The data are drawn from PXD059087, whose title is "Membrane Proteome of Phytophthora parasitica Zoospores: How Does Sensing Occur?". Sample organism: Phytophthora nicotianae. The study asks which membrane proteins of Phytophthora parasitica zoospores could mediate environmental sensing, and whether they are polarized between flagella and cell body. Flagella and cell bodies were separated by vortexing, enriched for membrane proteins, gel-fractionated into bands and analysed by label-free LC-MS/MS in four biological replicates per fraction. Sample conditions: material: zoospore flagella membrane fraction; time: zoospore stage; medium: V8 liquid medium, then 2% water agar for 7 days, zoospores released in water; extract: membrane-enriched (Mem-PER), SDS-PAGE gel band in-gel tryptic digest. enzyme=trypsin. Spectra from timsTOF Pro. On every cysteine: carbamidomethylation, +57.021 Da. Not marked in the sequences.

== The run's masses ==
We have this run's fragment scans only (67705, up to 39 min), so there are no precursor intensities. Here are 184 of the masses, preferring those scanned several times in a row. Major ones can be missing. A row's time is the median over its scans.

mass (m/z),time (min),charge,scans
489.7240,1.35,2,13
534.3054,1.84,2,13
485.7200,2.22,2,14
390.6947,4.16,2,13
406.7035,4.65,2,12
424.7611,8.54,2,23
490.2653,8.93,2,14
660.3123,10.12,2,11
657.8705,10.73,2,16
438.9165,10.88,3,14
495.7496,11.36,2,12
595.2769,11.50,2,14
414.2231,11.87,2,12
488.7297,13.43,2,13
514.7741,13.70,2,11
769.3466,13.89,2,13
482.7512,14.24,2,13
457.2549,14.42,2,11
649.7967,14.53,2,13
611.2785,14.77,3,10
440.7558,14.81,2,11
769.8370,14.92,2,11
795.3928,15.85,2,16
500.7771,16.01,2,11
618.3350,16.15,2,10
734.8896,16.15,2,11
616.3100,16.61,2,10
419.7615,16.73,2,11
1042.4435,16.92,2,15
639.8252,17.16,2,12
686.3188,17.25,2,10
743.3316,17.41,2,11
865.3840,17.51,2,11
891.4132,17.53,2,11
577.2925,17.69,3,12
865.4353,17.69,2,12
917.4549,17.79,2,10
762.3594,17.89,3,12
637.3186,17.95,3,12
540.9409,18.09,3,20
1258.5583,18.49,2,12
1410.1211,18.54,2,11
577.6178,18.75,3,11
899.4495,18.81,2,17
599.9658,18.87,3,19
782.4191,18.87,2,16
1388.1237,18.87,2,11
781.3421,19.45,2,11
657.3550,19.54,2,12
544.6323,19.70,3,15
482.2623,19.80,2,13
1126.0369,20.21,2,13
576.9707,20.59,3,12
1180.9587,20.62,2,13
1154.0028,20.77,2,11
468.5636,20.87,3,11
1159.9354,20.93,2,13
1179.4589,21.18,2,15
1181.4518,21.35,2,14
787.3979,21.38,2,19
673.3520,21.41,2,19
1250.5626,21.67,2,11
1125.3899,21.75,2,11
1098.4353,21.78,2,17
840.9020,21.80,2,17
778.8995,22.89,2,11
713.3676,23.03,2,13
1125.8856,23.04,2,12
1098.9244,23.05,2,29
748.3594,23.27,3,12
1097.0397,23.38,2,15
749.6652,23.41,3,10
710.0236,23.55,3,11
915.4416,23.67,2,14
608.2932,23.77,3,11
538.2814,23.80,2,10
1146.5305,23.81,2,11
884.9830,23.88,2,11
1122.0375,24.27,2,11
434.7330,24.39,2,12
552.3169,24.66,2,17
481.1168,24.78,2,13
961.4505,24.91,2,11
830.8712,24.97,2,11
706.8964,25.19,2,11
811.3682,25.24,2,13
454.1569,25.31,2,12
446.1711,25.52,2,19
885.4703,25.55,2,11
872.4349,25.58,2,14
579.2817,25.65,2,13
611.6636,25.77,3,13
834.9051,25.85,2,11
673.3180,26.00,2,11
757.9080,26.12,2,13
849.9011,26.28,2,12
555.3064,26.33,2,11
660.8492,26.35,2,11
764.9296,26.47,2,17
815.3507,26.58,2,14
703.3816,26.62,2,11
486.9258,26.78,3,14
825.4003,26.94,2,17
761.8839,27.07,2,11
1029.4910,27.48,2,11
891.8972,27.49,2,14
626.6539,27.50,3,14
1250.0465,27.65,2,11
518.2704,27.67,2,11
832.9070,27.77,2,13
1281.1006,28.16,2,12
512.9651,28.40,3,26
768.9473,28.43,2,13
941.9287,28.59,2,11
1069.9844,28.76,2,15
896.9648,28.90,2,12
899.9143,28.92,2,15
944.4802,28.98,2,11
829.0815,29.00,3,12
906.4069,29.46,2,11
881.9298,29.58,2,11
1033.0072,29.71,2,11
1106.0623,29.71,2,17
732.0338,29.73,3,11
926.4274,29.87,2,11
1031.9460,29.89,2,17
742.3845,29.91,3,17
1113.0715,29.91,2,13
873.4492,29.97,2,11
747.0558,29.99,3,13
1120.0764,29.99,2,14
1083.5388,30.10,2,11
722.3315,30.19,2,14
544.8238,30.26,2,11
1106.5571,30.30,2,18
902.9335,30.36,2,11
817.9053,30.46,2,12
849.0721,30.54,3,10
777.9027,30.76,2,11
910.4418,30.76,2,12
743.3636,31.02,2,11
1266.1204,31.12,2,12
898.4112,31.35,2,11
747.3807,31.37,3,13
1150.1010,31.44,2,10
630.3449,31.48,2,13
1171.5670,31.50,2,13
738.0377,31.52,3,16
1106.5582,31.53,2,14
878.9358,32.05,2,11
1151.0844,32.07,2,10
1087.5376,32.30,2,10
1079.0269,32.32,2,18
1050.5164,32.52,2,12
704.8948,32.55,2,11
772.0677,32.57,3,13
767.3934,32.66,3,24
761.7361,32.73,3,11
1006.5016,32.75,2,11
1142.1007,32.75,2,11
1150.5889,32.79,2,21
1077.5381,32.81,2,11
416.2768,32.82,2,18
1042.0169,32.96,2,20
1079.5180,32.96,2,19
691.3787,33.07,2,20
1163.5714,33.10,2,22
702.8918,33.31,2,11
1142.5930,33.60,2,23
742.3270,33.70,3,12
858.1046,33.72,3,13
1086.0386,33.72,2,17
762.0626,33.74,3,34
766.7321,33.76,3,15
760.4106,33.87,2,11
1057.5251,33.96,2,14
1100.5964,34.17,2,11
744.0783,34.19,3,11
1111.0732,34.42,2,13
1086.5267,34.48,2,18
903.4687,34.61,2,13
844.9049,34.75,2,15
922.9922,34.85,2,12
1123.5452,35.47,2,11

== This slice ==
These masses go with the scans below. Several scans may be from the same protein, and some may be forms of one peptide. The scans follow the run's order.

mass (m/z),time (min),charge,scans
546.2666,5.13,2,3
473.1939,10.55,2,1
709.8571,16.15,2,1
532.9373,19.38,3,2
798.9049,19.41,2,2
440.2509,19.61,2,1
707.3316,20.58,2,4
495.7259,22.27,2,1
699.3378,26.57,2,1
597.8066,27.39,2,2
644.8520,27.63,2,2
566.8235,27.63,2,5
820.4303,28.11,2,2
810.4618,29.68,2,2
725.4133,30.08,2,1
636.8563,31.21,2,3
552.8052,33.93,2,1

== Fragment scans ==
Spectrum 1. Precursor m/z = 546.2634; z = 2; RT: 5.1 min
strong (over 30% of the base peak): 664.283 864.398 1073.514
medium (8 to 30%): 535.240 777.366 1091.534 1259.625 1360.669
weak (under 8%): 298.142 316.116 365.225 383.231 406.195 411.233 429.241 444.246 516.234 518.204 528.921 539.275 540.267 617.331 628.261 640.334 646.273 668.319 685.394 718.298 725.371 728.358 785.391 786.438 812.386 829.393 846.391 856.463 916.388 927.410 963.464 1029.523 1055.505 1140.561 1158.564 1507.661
Call: QVSIEEGSDK, confident
Protein: Uncharacterized protein (L917_05031, W2LJW2)
Marked peaks: 406.20 = y4, 535.24 = y5, 664.28 = y6, 777.37 = y7, 864.40 = y8, 963.46 = y9, 646.27 = y6-H2O, 846.39 = y8-H2O, 298.14 = b3-NH3, 540.27 = b5-NH3, 812.39 = b8-H2O, 927.41 = b9-H2O, 316.12 = internal EEG

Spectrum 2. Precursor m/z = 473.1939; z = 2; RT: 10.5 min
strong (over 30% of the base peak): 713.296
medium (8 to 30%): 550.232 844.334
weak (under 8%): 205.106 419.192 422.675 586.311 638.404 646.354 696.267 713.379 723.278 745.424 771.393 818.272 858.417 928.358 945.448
Call: TMYMEDR, confident
Protein: Uncharacterized protein (L917_05031, W2LJW2)
Marked peaks: 419.19 = y3, 550.23 = y4, 713.30 = y5, 844.33 = y6, 422.68 = y6++, 696.27 = y5-NH3

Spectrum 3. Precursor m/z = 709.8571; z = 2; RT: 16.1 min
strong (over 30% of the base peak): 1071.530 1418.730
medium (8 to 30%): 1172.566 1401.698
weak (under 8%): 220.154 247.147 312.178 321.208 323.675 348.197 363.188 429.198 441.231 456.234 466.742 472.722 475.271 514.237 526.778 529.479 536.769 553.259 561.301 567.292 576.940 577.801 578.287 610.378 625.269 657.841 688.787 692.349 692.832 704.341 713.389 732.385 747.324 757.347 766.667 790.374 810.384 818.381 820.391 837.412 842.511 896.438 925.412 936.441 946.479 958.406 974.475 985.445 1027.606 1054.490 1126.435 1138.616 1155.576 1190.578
Call: VFTPGVNHGFTDK, confident
Protein: L-type lectin-like domain-containing protein (L914_03097, W2P0I7)
Marked peaks: 363.19 = y3, 567.29 = y5, 704.34 = y6, 818.38 = y7, 974.48 = y9, 1071.53 = y10, 1172.57 = y11, 247.15 = b2, 348.20 = b3, 1054.49 = y10-NH3, 578.29 = y11-NH3++

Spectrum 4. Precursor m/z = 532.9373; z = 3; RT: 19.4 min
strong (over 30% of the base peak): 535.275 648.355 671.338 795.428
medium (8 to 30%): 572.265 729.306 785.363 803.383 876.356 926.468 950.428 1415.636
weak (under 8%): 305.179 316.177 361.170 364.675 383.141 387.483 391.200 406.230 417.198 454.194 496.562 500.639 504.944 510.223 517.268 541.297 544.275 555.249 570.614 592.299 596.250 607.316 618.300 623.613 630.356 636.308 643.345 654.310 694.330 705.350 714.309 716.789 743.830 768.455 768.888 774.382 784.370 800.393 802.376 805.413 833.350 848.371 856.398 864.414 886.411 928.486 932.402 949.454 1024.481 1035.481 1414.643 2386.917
Call: AKEENVMFIETSAK, confident
Protein: Uncharacterized protein (L917_05031, W2LJW2)
Marked peaks: 305.18 = y3, 406.23 = y4, 535.28 = y5, 648.36 = y6, 795.43 = y7, 926.47 = y8, 572.27 = b5, 671.34 = b6, 802.38 = b7, 949.45 = b8, 517.27 = y5-H2O, 630.36 = y6-H2O, 555.25 = b5-NH3, 654.31 = b6-NH3, 784.37 = b7-H2O, 785.36 = b7-NH3, 544.28 = a5, 643.35 = a6, 774.38 = a7

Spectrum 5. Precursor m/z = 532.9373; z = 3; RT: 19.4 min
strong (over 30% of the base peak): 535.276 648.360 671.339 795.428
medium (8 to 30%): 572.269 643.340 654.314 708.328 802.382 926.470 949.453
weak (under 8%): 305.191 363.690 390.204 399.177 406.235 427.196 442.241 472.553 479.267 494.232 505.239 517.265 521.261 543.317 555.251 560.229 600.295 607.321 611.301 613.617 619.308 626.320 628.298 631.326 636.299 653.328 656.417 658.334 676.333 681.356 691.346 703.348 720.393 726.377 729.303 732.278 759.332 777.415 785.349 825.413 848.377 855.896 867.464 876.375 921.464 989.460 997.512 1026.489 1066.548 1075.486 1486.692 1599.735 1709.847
Same precursor as scan 4 and at about the same time. Shared peaks include scan 4's b6, b7, b8, y4, y5, y6, y7 and y8.
Call: AKEENVMFIETSAK, fairly confident
Protein: Uncharacterized protein (L917_05031, W2LJW2)
Marked peaks: 406.24 = y4, 535.28 = y5, 648.36 = y6, 795.43 = y7, 926.47 = y8, 572.27 = b5, 671.34 = b6, 802.38 = b7, 949.45 = b8, 517.27 = y5-H2O, 777.42 = y7-H2O, 653.33 = b6-H2O, 654.31 = b6-NH3, 785.35 = b7-NH3, 643.34 = a6, 390.20 = internal FIE

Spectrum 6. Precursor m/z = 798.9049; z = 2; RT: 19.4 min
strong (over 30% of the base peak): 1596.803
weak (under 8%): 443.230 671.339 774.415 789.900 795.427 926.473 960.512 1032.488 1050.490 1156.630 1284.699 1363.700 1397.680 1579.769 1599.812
The same neutral mass as scan 4, at another charge and at about the same time. The peaks in common include that scan's b6, y7 and y8.
Call: AKEENVMFIETSAK, tentative
Protein: Uncharacterized protein (L917_05031, W2LJW2), if the peptide is right
Marked peaks: 795.43 = y7, 926.47 = y8, 1397.68 = y12, 671.34 = b6, 789.90 = precursor-H2O++, 1596.80 = precursor

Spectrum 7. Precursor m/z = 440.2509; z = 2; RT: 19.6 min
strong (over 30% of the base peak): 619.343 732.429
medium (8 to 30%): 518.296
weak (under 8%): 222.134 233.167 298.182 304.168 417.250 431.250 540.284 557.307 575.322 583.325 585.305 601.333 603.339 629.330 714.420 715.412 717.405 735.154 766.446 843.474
Call: FLTTLER, fairly confident
Marked peaks: 417.25 = y3, 518.30 = y4, 619.34 = y5, 732.43 = y6, 601.33 = y5-H2O, 714.42 = y6-H2O, 715.41 = y6-NH3, 233.17 = a2, 431.25 = precursor-H2O++

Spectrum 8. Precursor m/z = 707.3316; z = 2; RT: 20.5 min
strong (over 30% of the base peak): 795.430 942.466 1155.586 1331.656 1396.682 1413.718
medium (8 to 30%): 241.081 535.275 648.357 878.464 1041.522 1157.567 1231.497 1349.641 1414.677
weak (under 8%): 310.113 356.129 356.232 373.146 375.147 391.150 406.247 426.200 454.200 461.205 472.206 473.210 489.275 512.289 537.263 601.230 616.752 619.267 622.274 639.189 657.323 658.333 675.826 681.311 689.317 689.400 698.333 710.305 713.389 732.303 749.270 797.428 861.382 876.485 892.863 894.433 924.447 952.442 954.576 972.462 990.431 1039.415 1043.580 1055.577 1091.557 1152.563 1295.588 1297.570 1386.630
Compared with scan 4, this peptide measures about 183.14 Da lighter. The peaks in common include that scan's y5, y6 and y7.
Call: EENVM[Oxidation]FIETSAK, confident
Protein: Uncharacterized protein (L917_05031, W2LJW2)
Marked peaks: 535.28 = y5, 648.36 = y6, 795.43 = y7, 942.47 = y8, 1155.59 = y10, 472.21 = b4, 878.46 = y8-CH4SO, 924.45 = y8-H2O, 241.08 = b2-H2O, 454.20 = b4-H2O, 601.23 = b5-H2O, 861.38 = b7-H2O, 990.43 = b8-H2O, 698.33 = precursor-H2O++

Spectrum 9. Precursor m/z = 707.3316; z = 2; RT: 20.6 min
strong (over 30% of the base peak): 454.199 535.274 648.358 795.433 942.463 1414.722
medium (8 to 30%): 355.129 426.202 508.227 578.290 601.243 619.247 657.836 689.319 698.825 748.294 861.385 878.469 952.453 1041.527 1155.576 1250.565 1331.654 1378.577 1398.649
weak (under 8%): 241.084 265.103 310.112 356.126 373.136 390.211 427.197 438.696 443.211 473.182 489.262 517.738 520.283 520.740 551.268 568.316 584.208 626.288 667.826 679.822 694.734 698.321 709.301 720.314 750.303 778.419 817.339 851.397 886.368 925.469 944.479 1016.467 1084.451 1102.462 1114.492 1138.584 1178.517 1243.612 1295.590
The same precursor as scan 8 and at about the same time. Recurring here: scan 8's y5, y6, y7, y8 and y10.
Call: EENVM[Oxidation]FIETSAK, confident
Protein: Uncharacterized protein (L917_05031, W2LJW2)
Marked peaks: 535.27 = y5, 648.36 = y6, 795.43 = y7, 942.46 = y8, 1041.53 = y9, 1155.58 = y10, 578.29 = y10++, 373.14 = b3, 619.25 = b5, 878.47 = y8-CH4SO, 241.08 = b2-H2O, 355.13 = b3-H2O, 454.20 = b4-H2O, 748.29 = b6-H2O, 861.39 = b7-H2O, 1178.52 = b10-H2O, 698.83 = precursor-NH3++, 508.23 = internal NVM[Oxidation]F

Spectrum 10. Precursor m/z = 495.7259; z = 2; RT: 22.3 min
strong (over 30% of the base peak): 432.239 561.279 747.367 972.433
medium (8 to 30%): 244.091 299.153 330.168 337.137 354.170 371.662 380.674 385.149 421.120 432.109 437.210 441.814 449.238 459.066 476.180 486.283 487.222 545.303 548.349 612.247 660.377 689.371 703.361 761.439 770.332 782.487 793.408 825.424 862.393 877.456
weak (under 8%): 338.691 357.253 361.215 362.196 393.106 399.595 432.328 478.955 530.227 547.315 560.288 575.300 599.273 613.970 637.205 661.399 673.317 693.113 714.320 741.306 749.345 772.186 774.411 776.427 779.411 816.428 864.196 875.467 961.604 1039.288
Call: QDWEAWR, fairly confident
Protein: Uncharacterized protein (AM587_10007750, A0A0W8BYD4)
Marked peaks: 432.24 = y3, 561.28 = y4, 747.37 = y5, 862.39 = y6, 244.09 = b2, 612.25 = b5-H2O, 487.22 = precursor-NH3++

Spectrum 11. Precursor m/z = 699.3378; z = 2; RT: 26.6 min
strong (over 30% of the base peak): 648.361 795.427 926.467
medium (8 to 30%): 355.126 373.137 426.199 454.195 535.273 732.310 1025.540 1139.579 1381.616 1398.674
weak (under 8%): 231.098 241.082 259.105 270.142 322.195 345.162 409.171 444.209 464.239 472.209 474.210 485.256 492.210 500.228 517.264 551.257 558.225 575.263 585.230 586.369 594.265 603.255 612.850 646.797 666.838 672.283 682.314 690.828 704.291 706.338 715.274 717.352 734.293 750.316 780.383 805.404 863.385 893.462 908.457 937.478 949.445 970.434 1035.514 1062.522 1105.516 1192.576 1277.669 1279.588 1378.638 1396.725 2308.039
Relative to scan 8, this peptide measures about 15.99 Da lighter. The peaks in common include that scan's b4, y5, y6 and y7. Shifted by that mass: that scan's y8 to 926.47, y10 to 1139.58.
Call: EENVMFIETSAK, confident
Protein: Uncharacterized protein (L917_05031, W2LJW2)
Marked peaks: 535.27 = y5, 648.36 = y6, 795.43 = y7, 926.47 = y8, 1025.54 = y9, 1139.58 = y10, 373.14 = b3, 472.21 = b4, 603.26 = b5, 750.32 = b6, 517.26 = y5-H2O, 908.46 = y8-H2O, 241.08 = b2-H2O, 355.13 = b3-H2O, 454.20 = b4-H2O, 585.23 = b5-H2O, 732.31 = b6-H2O, 231.10 = a2, 444.21 = a4, 690.83 = precursor-NH3++, 345.16 = internal NVM

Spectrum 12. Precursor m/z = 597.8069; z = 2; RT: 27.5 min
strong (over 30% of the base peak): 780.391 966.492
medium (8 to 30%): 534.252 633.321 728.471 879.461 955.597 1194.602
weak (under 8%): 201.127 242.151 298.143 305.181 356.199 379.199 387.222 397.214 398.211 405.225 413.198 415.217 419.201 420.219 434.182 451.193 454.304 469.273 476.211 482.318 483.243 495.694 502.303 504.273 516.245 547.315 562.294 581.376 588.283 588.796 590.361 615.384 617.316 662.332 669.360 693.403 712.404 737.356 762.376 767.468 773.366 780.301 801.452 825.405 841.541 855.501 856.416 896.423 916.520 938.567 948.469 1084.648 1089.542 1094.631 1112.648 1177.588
Call: DISVFVNDGTK, confident
Protein: L-type lectin-like domain-containing protein (L914_03097, W2P0I7)
Marked peaks: 305.18 = y3, 534.25 = y5, 633.32 = y6, 780.39 = y7, 879.46 = y8, 966.49 = y9, 415.22 = b4, 562.29 = b5, 516.25 = y5-H2O, 762.38 = y7-H2O, 948.47 = y9-H2O, 298.14 = b3-H2O, 397.21 = b4-H2O, 201.13 = a2, 387.22 = a4, 588.80 = precursor-H2O++, 1194.60 = precursor

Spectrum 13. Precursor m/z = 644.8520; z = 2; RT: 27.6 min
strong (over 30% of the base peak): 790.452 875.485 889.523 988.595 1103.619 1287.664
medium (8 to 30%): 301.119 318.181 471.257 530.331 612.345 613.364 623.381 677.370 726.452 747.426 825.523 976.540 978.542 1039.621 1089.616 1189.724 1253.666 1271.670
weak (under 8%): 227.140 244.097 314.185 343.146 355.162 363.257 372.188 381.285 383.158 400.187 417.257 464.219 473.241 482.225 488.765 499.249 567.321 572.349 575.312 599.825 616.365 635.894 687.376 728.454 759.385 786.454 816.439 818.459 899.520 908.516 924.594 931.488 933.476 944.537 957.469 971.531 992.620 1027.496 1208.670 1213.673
Call: GQDVVIM[Oxidation]LVGNK, confident
Protein: Uncharacterized protein (L917_05031, W2LJW2)
Marked peaks: 318.18 = y3, 417.26 = y4, 530.33 = y5, 677.37 = y6, 790.45 = y7, 889.52 = y8, 988.60 = y9, 1103.62 = y10, 301.12 = b3, 400.19 = b4, 499.25 = b5, 612.35 = b6, 759.39 = b7, 971.53 = b9, 726.45 = y7-CH4SO, 825.52 = y8-CH4SO, 924.59 = y9-CH4SO, 1039.62 = y10-CH4SO, 1213.67 = y11-H2O, 383.16 = b4-NH3, 482.23 = b5-NH3, 372.19 = a4, 471.26 = a5, 244.10 = internal QD

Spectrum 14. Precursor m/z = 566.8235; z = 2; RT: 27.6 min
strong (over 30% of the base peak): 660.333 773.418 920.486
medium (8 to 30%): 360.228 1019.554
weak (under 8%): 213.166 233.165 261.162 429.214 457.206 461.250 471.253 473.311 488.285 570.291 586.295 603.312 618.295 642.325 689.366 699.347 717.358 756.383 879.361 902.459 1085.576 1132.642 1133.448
Call: LVFLGDQGVGK, confident
Protein: Uncharacterized protein (L917_05031, W2LJW2)
Marked peaks: 488.29 = y5, 603.31 = y6, 660.33 = y7, 920.49 = y9, 1019.55 = y10, 360.23 = b3, 473.31 = b4, 773.42 = b7, 471.25 = y5-NH3, 642.33 = y7-H2O, 1132.64 = precursor, 233.17 = internal FL-CO, 261.16 = internal FL

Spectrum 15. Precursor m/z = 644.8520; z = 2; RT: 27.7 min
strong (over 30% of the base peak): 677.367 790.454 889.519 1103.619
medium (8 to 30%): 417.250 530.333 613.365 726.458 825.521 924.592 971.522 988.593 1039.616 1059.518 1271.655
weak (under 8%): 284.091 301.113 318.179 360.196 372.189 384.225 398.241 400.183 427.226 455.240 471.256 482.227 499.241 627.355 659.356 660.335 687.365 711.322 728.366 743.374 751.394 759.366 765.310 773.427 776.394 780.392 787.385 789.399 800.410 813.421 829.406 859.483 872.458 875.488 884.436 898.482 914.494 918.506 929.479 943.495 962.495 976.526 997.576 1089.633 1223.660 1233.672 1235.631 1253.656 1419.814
Same precursor as scan 13 and at about the same time. Recurring here: that scan's y3, y4, y5, y6, y7, y8, y9 and y10.
Call: GQDVVIM[Oxidation]LVGNK, confident
Protein: Uncharacterized protein (L917_05031, W2LJW2)
Marked peaks: 318.18 = y3, 417.25 = y4, 530.33 = y5, 677.37 = y6, 790.45 = y7, 889.52 = y8, 988.59 = y9, 1103.62 = y10, 301.11 = b3, 400.18 = b4, 759.37 = b7, 872.46 = b8, 971.52 = b9, 613.37 = y6-CH4SO, 660.34 = y6-NH3, 726.46 = y7-CH4SO, 773.43 = y7-NH3, 825.52 = y8-CH4SO, 924.59 = y9-CH4SO, 1039.62 = y10-CH4SO, 284.09 = b3-NH3, 482.23 = b5-NH3, 372.19 = a4, 360.20 = internal VIM[Oxidation], 384.23 = internal LVGN

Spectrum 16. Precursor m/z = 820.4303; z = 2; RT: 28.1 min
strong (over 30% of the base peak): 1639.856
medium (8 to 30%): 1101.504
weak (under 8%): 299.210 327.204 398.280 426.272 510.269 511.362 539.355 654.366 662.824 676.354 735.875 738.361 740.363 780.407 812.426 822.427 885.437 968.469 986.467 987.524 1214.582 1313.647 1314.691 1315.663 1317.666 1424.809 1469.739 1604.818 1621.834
Call: GLGVVIDTFNNPEHK, confident
Protein: L-type lectin-like domain-containing protein (L914_03097, W2P0I7)
Marked peaks: 510.27 = y4, 738.36 = y6, 885.44 = y7, 986.47 = y8, 1101.50 = y9, 1214.58 = y10, 1313.65 = y11, 1469.74 = y13, 327.20 = b4, 426.27 = b5, 539.36 = b6, 968.47 = y8-H2O, 299.21 = a4, 398.28 = a5, 511.36 = a6, 1639.86 = precursor

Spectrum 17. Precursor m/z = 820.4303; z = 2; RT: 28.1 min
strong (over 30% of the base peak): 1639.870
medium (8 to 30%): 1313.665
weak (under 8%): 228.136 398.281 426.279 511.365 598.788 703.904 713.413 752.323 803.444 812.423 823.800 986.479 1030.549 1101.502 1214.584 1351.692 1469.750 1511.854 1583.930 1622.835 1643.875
The same precursor as scan 16 and at about the same time. The peaks in common include that scan's b5, y8, y9, y10, y11 and y13.
Call: GLGVVIDTFNNPEHK, fairly confident
Protein: L-type lectin-like domain-containing protein (L914_03097, W2P0I7)
Marked peaks: 986.48 = y8, 1101.50 = y9, 1214.58 = y10, 1313.67 = y11, 1469.75 = y13, 228.14 = b3, 426.28 = b5, 598.79 = y10-H2O++, 398.28 = a5

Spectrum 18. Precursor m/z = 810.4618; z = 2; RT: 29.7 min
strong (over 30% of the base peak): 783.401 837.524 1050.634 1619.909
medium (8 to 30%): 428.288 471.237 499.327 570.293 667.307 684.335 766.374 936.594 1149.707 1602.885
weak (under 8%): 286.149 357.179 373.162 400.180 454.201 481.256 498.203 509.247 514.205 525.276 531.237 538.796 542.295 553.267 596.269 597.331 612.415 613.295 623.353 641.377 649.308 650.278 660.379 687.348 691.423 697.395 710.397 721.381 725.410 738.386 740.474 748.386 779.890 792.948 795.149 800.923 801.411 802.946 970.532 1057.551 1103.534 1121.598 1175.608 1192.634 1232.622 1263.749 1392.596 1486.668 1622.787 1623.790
Call: VADANVNVPQIAPLAK, confident
Protein: Uncharacterized protein (L917_05031, W2LJW2)
Marked peaks: 428.29 = y4, 499.33 = y5, 612.42 = y6, 740.47 = y7, 837.52 = y8, 936.59 = y9, 1050.63 = y10, 1149.71 = y11, 1263.75 = y12, 725.41 = y14++, 357.18 = b4, 570.29 = b6, 684.34 = b7, 783.40 = b8, 1121.60 = b11, 1192.63 = b12, 454.20 = b5-NH3, 553.27 = b6-NH3, 667.31 = b7-NH3, 766.37 = b8-NH3, 1175.61 = b12-NH3, 542.30 = a6

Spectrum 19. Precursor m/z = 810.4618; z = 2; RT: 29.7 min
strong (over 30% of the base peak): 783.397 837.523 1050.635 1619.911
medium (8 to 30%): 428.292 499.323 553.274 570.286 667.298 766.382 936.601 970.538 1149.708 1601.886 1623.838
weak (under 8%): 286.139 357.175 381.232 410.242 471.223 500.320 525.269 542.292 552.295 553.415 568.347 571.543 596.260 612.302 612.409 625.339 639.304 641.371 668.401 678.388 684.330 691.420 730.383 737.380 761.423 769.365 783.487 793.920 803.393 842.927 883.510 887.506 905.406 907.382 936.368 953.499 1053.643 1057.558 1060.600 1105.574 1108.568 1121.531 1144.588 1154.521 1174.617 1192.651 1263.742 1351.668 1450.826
Same precursor as scan 18 and at about the same time. Recurring here: that scan's y4, y5, y6, y8, y9, y10, y11 and y12.
Call: VADANVNVPQIAPLAK, confident
Protein: Uncharacterized protein (L917_05031, W2LJW2)
Marked peaks: 428.29 = y4, 499.32 = y5, 612.41 = y6, 837.52 = y8, 936.60 = y9, 1050.64 = y10, 1149.71 = y11, 1263.74 = y12, 286.14 = b3, 357.18 = b4, 471.22 = b5, 570.29 = b6, 684.33 = b7, 783.40 = b8, 1192.65 = b12, 667.30 = b7-NH3, 766.38 = b8-NH3, 1174.62 = b12-H2O, 542.29 = a6, 1619.91 = precursor, 410.24 = internal VNVP

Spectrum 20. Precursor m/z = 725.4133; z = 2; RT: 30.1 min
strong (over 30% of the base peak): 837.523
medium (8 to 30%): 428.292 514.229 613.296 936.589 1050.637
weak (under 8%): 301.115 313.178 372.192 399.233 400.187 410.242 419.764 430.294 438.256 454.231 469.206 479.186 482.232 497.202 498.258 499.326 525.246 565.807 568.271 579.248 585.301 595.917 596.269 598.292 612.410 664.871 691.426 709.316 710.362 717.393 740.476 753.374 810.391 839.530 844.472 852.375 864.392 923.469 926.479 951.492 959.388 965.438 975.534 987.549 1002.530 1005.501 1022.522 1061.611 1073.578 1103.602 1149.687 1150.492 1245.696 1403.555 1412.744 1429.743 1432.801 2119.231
Compared with scan 18, this peptide measures about 170.10 Da lighter. Recurring here: that scan's y4, y5, y6, y7, y8, y9, y10 and y11. Shifted by that mass: scan 18's b6 to 400.19 (b4 here), b7 to 514.23 (b5 here), b8 to 613.30 (b6 here), b11 to 951.49 (b9 here), b12 to 1022.52 (b10 here).
Call: DANVNVPQIAPLAK, confident
Protein: Uncharacterized protein (L917_05031, W2LJW2)
Marked peaks: 428.29 = y4, 499.33 = y5, 612.41 = y6, 740.48 = y7, 837.52 = y8, 936.59 = y9, 1050.64 = y10, 1149.69 = y11, 301.12 = b3, 400.19 = b4, 514.23 = b5, 613.30 = b6, 951.49 = b9, 1022.52 = b10, 497.20 = b5-NH3, 596.27 = b6-NH3, 1005.50 = b10-NH3, 372.19 = a4, 585.30 = a6, 410.24 = internal VNVP

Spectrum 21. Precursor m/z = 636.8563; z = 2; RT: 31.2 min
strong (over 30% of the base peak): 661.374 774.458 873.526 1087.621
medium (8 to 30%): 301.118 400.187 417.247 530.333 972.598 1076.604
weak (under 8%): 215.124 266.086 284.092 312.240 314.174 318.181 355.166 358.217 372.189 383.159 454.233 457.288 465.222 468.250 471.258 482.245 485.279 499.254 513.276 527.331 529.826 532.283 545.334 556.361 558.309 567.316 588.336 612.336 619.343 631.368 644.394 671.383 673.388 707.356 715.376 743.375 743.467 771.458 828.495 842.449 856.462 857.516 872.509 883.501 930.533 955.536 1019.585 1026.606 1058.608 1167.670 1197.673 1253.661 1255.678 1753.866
Relative to scan 13, this peptide measures about 15.99 Da lighter. The peaks in common include scan 13's b3, b4, b5, b6, y3, y4 and y5. Shifted by that mass: scan 13's b9 to 955.54, y6 to 661.37, y7 to 774.46, y8 to 873.53, y9 to 972.60.
Call: GQDVVIMLVGNK, confident
Protein: Uncharacterized protein (L917_05031, W2LJW2)
Marked peaks: 318.18 = y3, 417.25 = y4, 530.33 = y5, 661.37 = y6, 774.46 = y7, 873.53 = y8, 972.60 = y9, 1087.62 = y10, 301.12 = b3, 400.19 = b4, 499.25 = b5, 612.34 = b6, 743.38 = b7, 856.46 = b8, 955.54 = b9, 1197.67 = y11-H2O, 284.09 = b3-NH3, 383.16 = b4-NH3, 372.19 = a4, 471.26 = a5, 314.17 = internal DVV, 358.22 = internal IML, 457.29 = internal VIML

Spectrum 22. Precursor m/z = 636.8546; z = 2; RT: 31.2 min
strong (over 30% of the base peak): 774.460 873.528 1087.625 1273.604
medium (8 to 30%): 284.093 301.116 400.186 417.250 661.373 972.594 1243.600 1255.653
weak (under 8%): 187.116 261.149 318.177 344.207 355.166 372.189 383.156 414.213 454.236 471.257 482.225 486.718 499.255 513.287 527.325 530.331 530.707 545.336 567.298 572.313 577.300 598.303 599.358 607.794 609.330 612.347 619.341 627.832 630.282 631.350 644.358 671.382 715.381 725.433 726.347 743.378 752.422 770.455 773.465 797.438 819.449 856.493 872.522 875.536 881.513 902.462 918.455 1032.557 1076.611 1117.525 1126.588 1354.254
Same precursor as scan 21 and at about the same time. Shared peaks include that scan's y3, y4, y5, y6, y7, y8, y9 and y10.
Call: GQDVVIMLVGNK, confident
Protein: Uncharacterized protein (L917_05031, W2LJW2)
Marked peaks: 318.18 = y3, 417.25 = y4, 530.33 = y5, 661.37 = y6, 774.46 = y7, 873.53 = y8, 972.59 = y9, 1087.63 = y10, 301.12 = b3, 400.19 = b4, 499.26 = b5, 612.35 = b6, 743.38 = b7, 1126.59 = b11, 644.36 = y6-NH3, 856.49 = y8-NH3, 284.09 = b3-NH3, 383.16 = b4-NH3, 482.23 = b5-NH3, 726.35 = b7-NH3, 372.19 = a4, 471.26 = a5, 715.38 = a7

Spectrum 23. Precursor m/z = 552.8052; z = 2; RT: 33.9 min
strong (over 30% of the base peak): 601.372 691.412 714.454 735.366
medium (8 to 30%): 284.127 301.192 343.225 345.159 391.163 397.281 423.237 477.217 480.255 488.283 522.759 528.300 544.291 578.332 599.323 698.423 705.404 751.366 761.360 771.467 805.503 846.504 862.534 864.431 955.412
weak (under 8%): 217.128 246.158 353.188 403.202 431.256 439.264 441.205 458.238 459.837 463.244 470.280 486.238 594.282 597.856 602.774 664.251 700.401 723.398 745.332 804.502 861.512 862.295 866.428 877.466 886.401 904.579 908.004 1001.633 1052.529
Call: ENFILELAR, confident
Protein: Uncharacterized protein (AM587_10007750, A0A0W8BYD4)
Marked peaks: 246.16 = y2, 488.28 = y4, 601.37 = y5, 301.19 = y5++, 714.45 = y6, 861.51 = y7, 431.26 = y7++, 391.16 = b3, 470.28 = y4-H2O, 486.24 = b4-H2O, 599.32 = b5-H2O, 544.29 = precursor-NH3++

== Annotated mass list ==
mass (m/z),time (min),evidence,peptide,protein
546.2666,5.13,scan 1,QVSIEEGSDK,Uncharacterized protein (W2LJW2)
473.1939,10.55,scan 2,TMYMEDR,Uncharacterized protein (W2LJW2)
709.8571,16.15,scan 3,VFTPGVNHGFTDK,L-type lectin-like domain-containing protein (W2P0I7)
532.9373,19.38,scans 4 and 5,AKEENVMFIETSAK,Uncharacterized protein (W2LJW2)
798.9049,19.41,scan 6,AKEENVMFIETSAK (uncertain),"Uncharacterized protein (W2LJW2), if the peptide is right"
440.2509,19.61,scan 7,FLTTLER,-
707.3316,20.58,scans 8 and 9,EENVM[Oxidation]FIETSAK,Uncharacterized protein (W2LJW2)
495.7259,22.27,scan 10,QDWEAWR,Uncharacterized protein (A0A0W8BYD4)
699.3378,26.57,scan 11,EENVMFIETSAK,Uncharacterized protein (W2LJW2)
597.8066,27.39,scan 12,DISVFVNDGTK,L-type lectin-like domain-containing protein (W2P0I7)
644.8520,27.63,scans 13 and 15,GQDVVIM[Oxidation]LVGNK,Uncharacterized protein (W2LJW2)
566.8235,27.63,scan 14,LVFLGDQGVGK,Uncharacterized protein (W2LJW2)
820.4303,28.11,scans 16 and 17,GLGVVIDTFNNPEHK,L-type lectin-like domain-containing protein (W2P0I7)
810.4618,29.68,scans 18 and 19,VADANVNVPQIAPLAK,Uncharacterized protein (W2LJW2)
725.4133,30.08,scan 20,DANVNVPQIAPLAK,Uncharacterized protein (W2LJW2)
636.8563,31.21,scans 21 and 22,GQDVVIMLVGNK,Uncharacterized protein (W2LJW2)
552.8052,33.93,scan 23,ENFILELAR,Uncharacterized protein (A0A0W8BYD4)

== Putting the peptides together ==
- Scans 1, 2, 4, 5, 8, 9, 11, 13, 14, 15, 18, 19, 20, 21 and 22: 8 peptides of Uncharacterized protein (L917_05031, W2LJW2). These scans cover residues 53-68, 71-81, 109-115, 171-182 and 190-213 of its 264 residues. Scan 6 may belong here too.
- Scans 3, 12, 16 and 17: 3 peptides of L-type lectin-like domain-containing protein (L914_03097, W2P0I7). These scans cover residues 119-131, 134-148 and 153-163 of its 418 residues.
- Scans 10 and 23: 2 peptides of Uncharacterized protein (AM587_10007750, A0A0W8BYD4). These scans cover residues 124-130 and 158-166 of its 201 residues.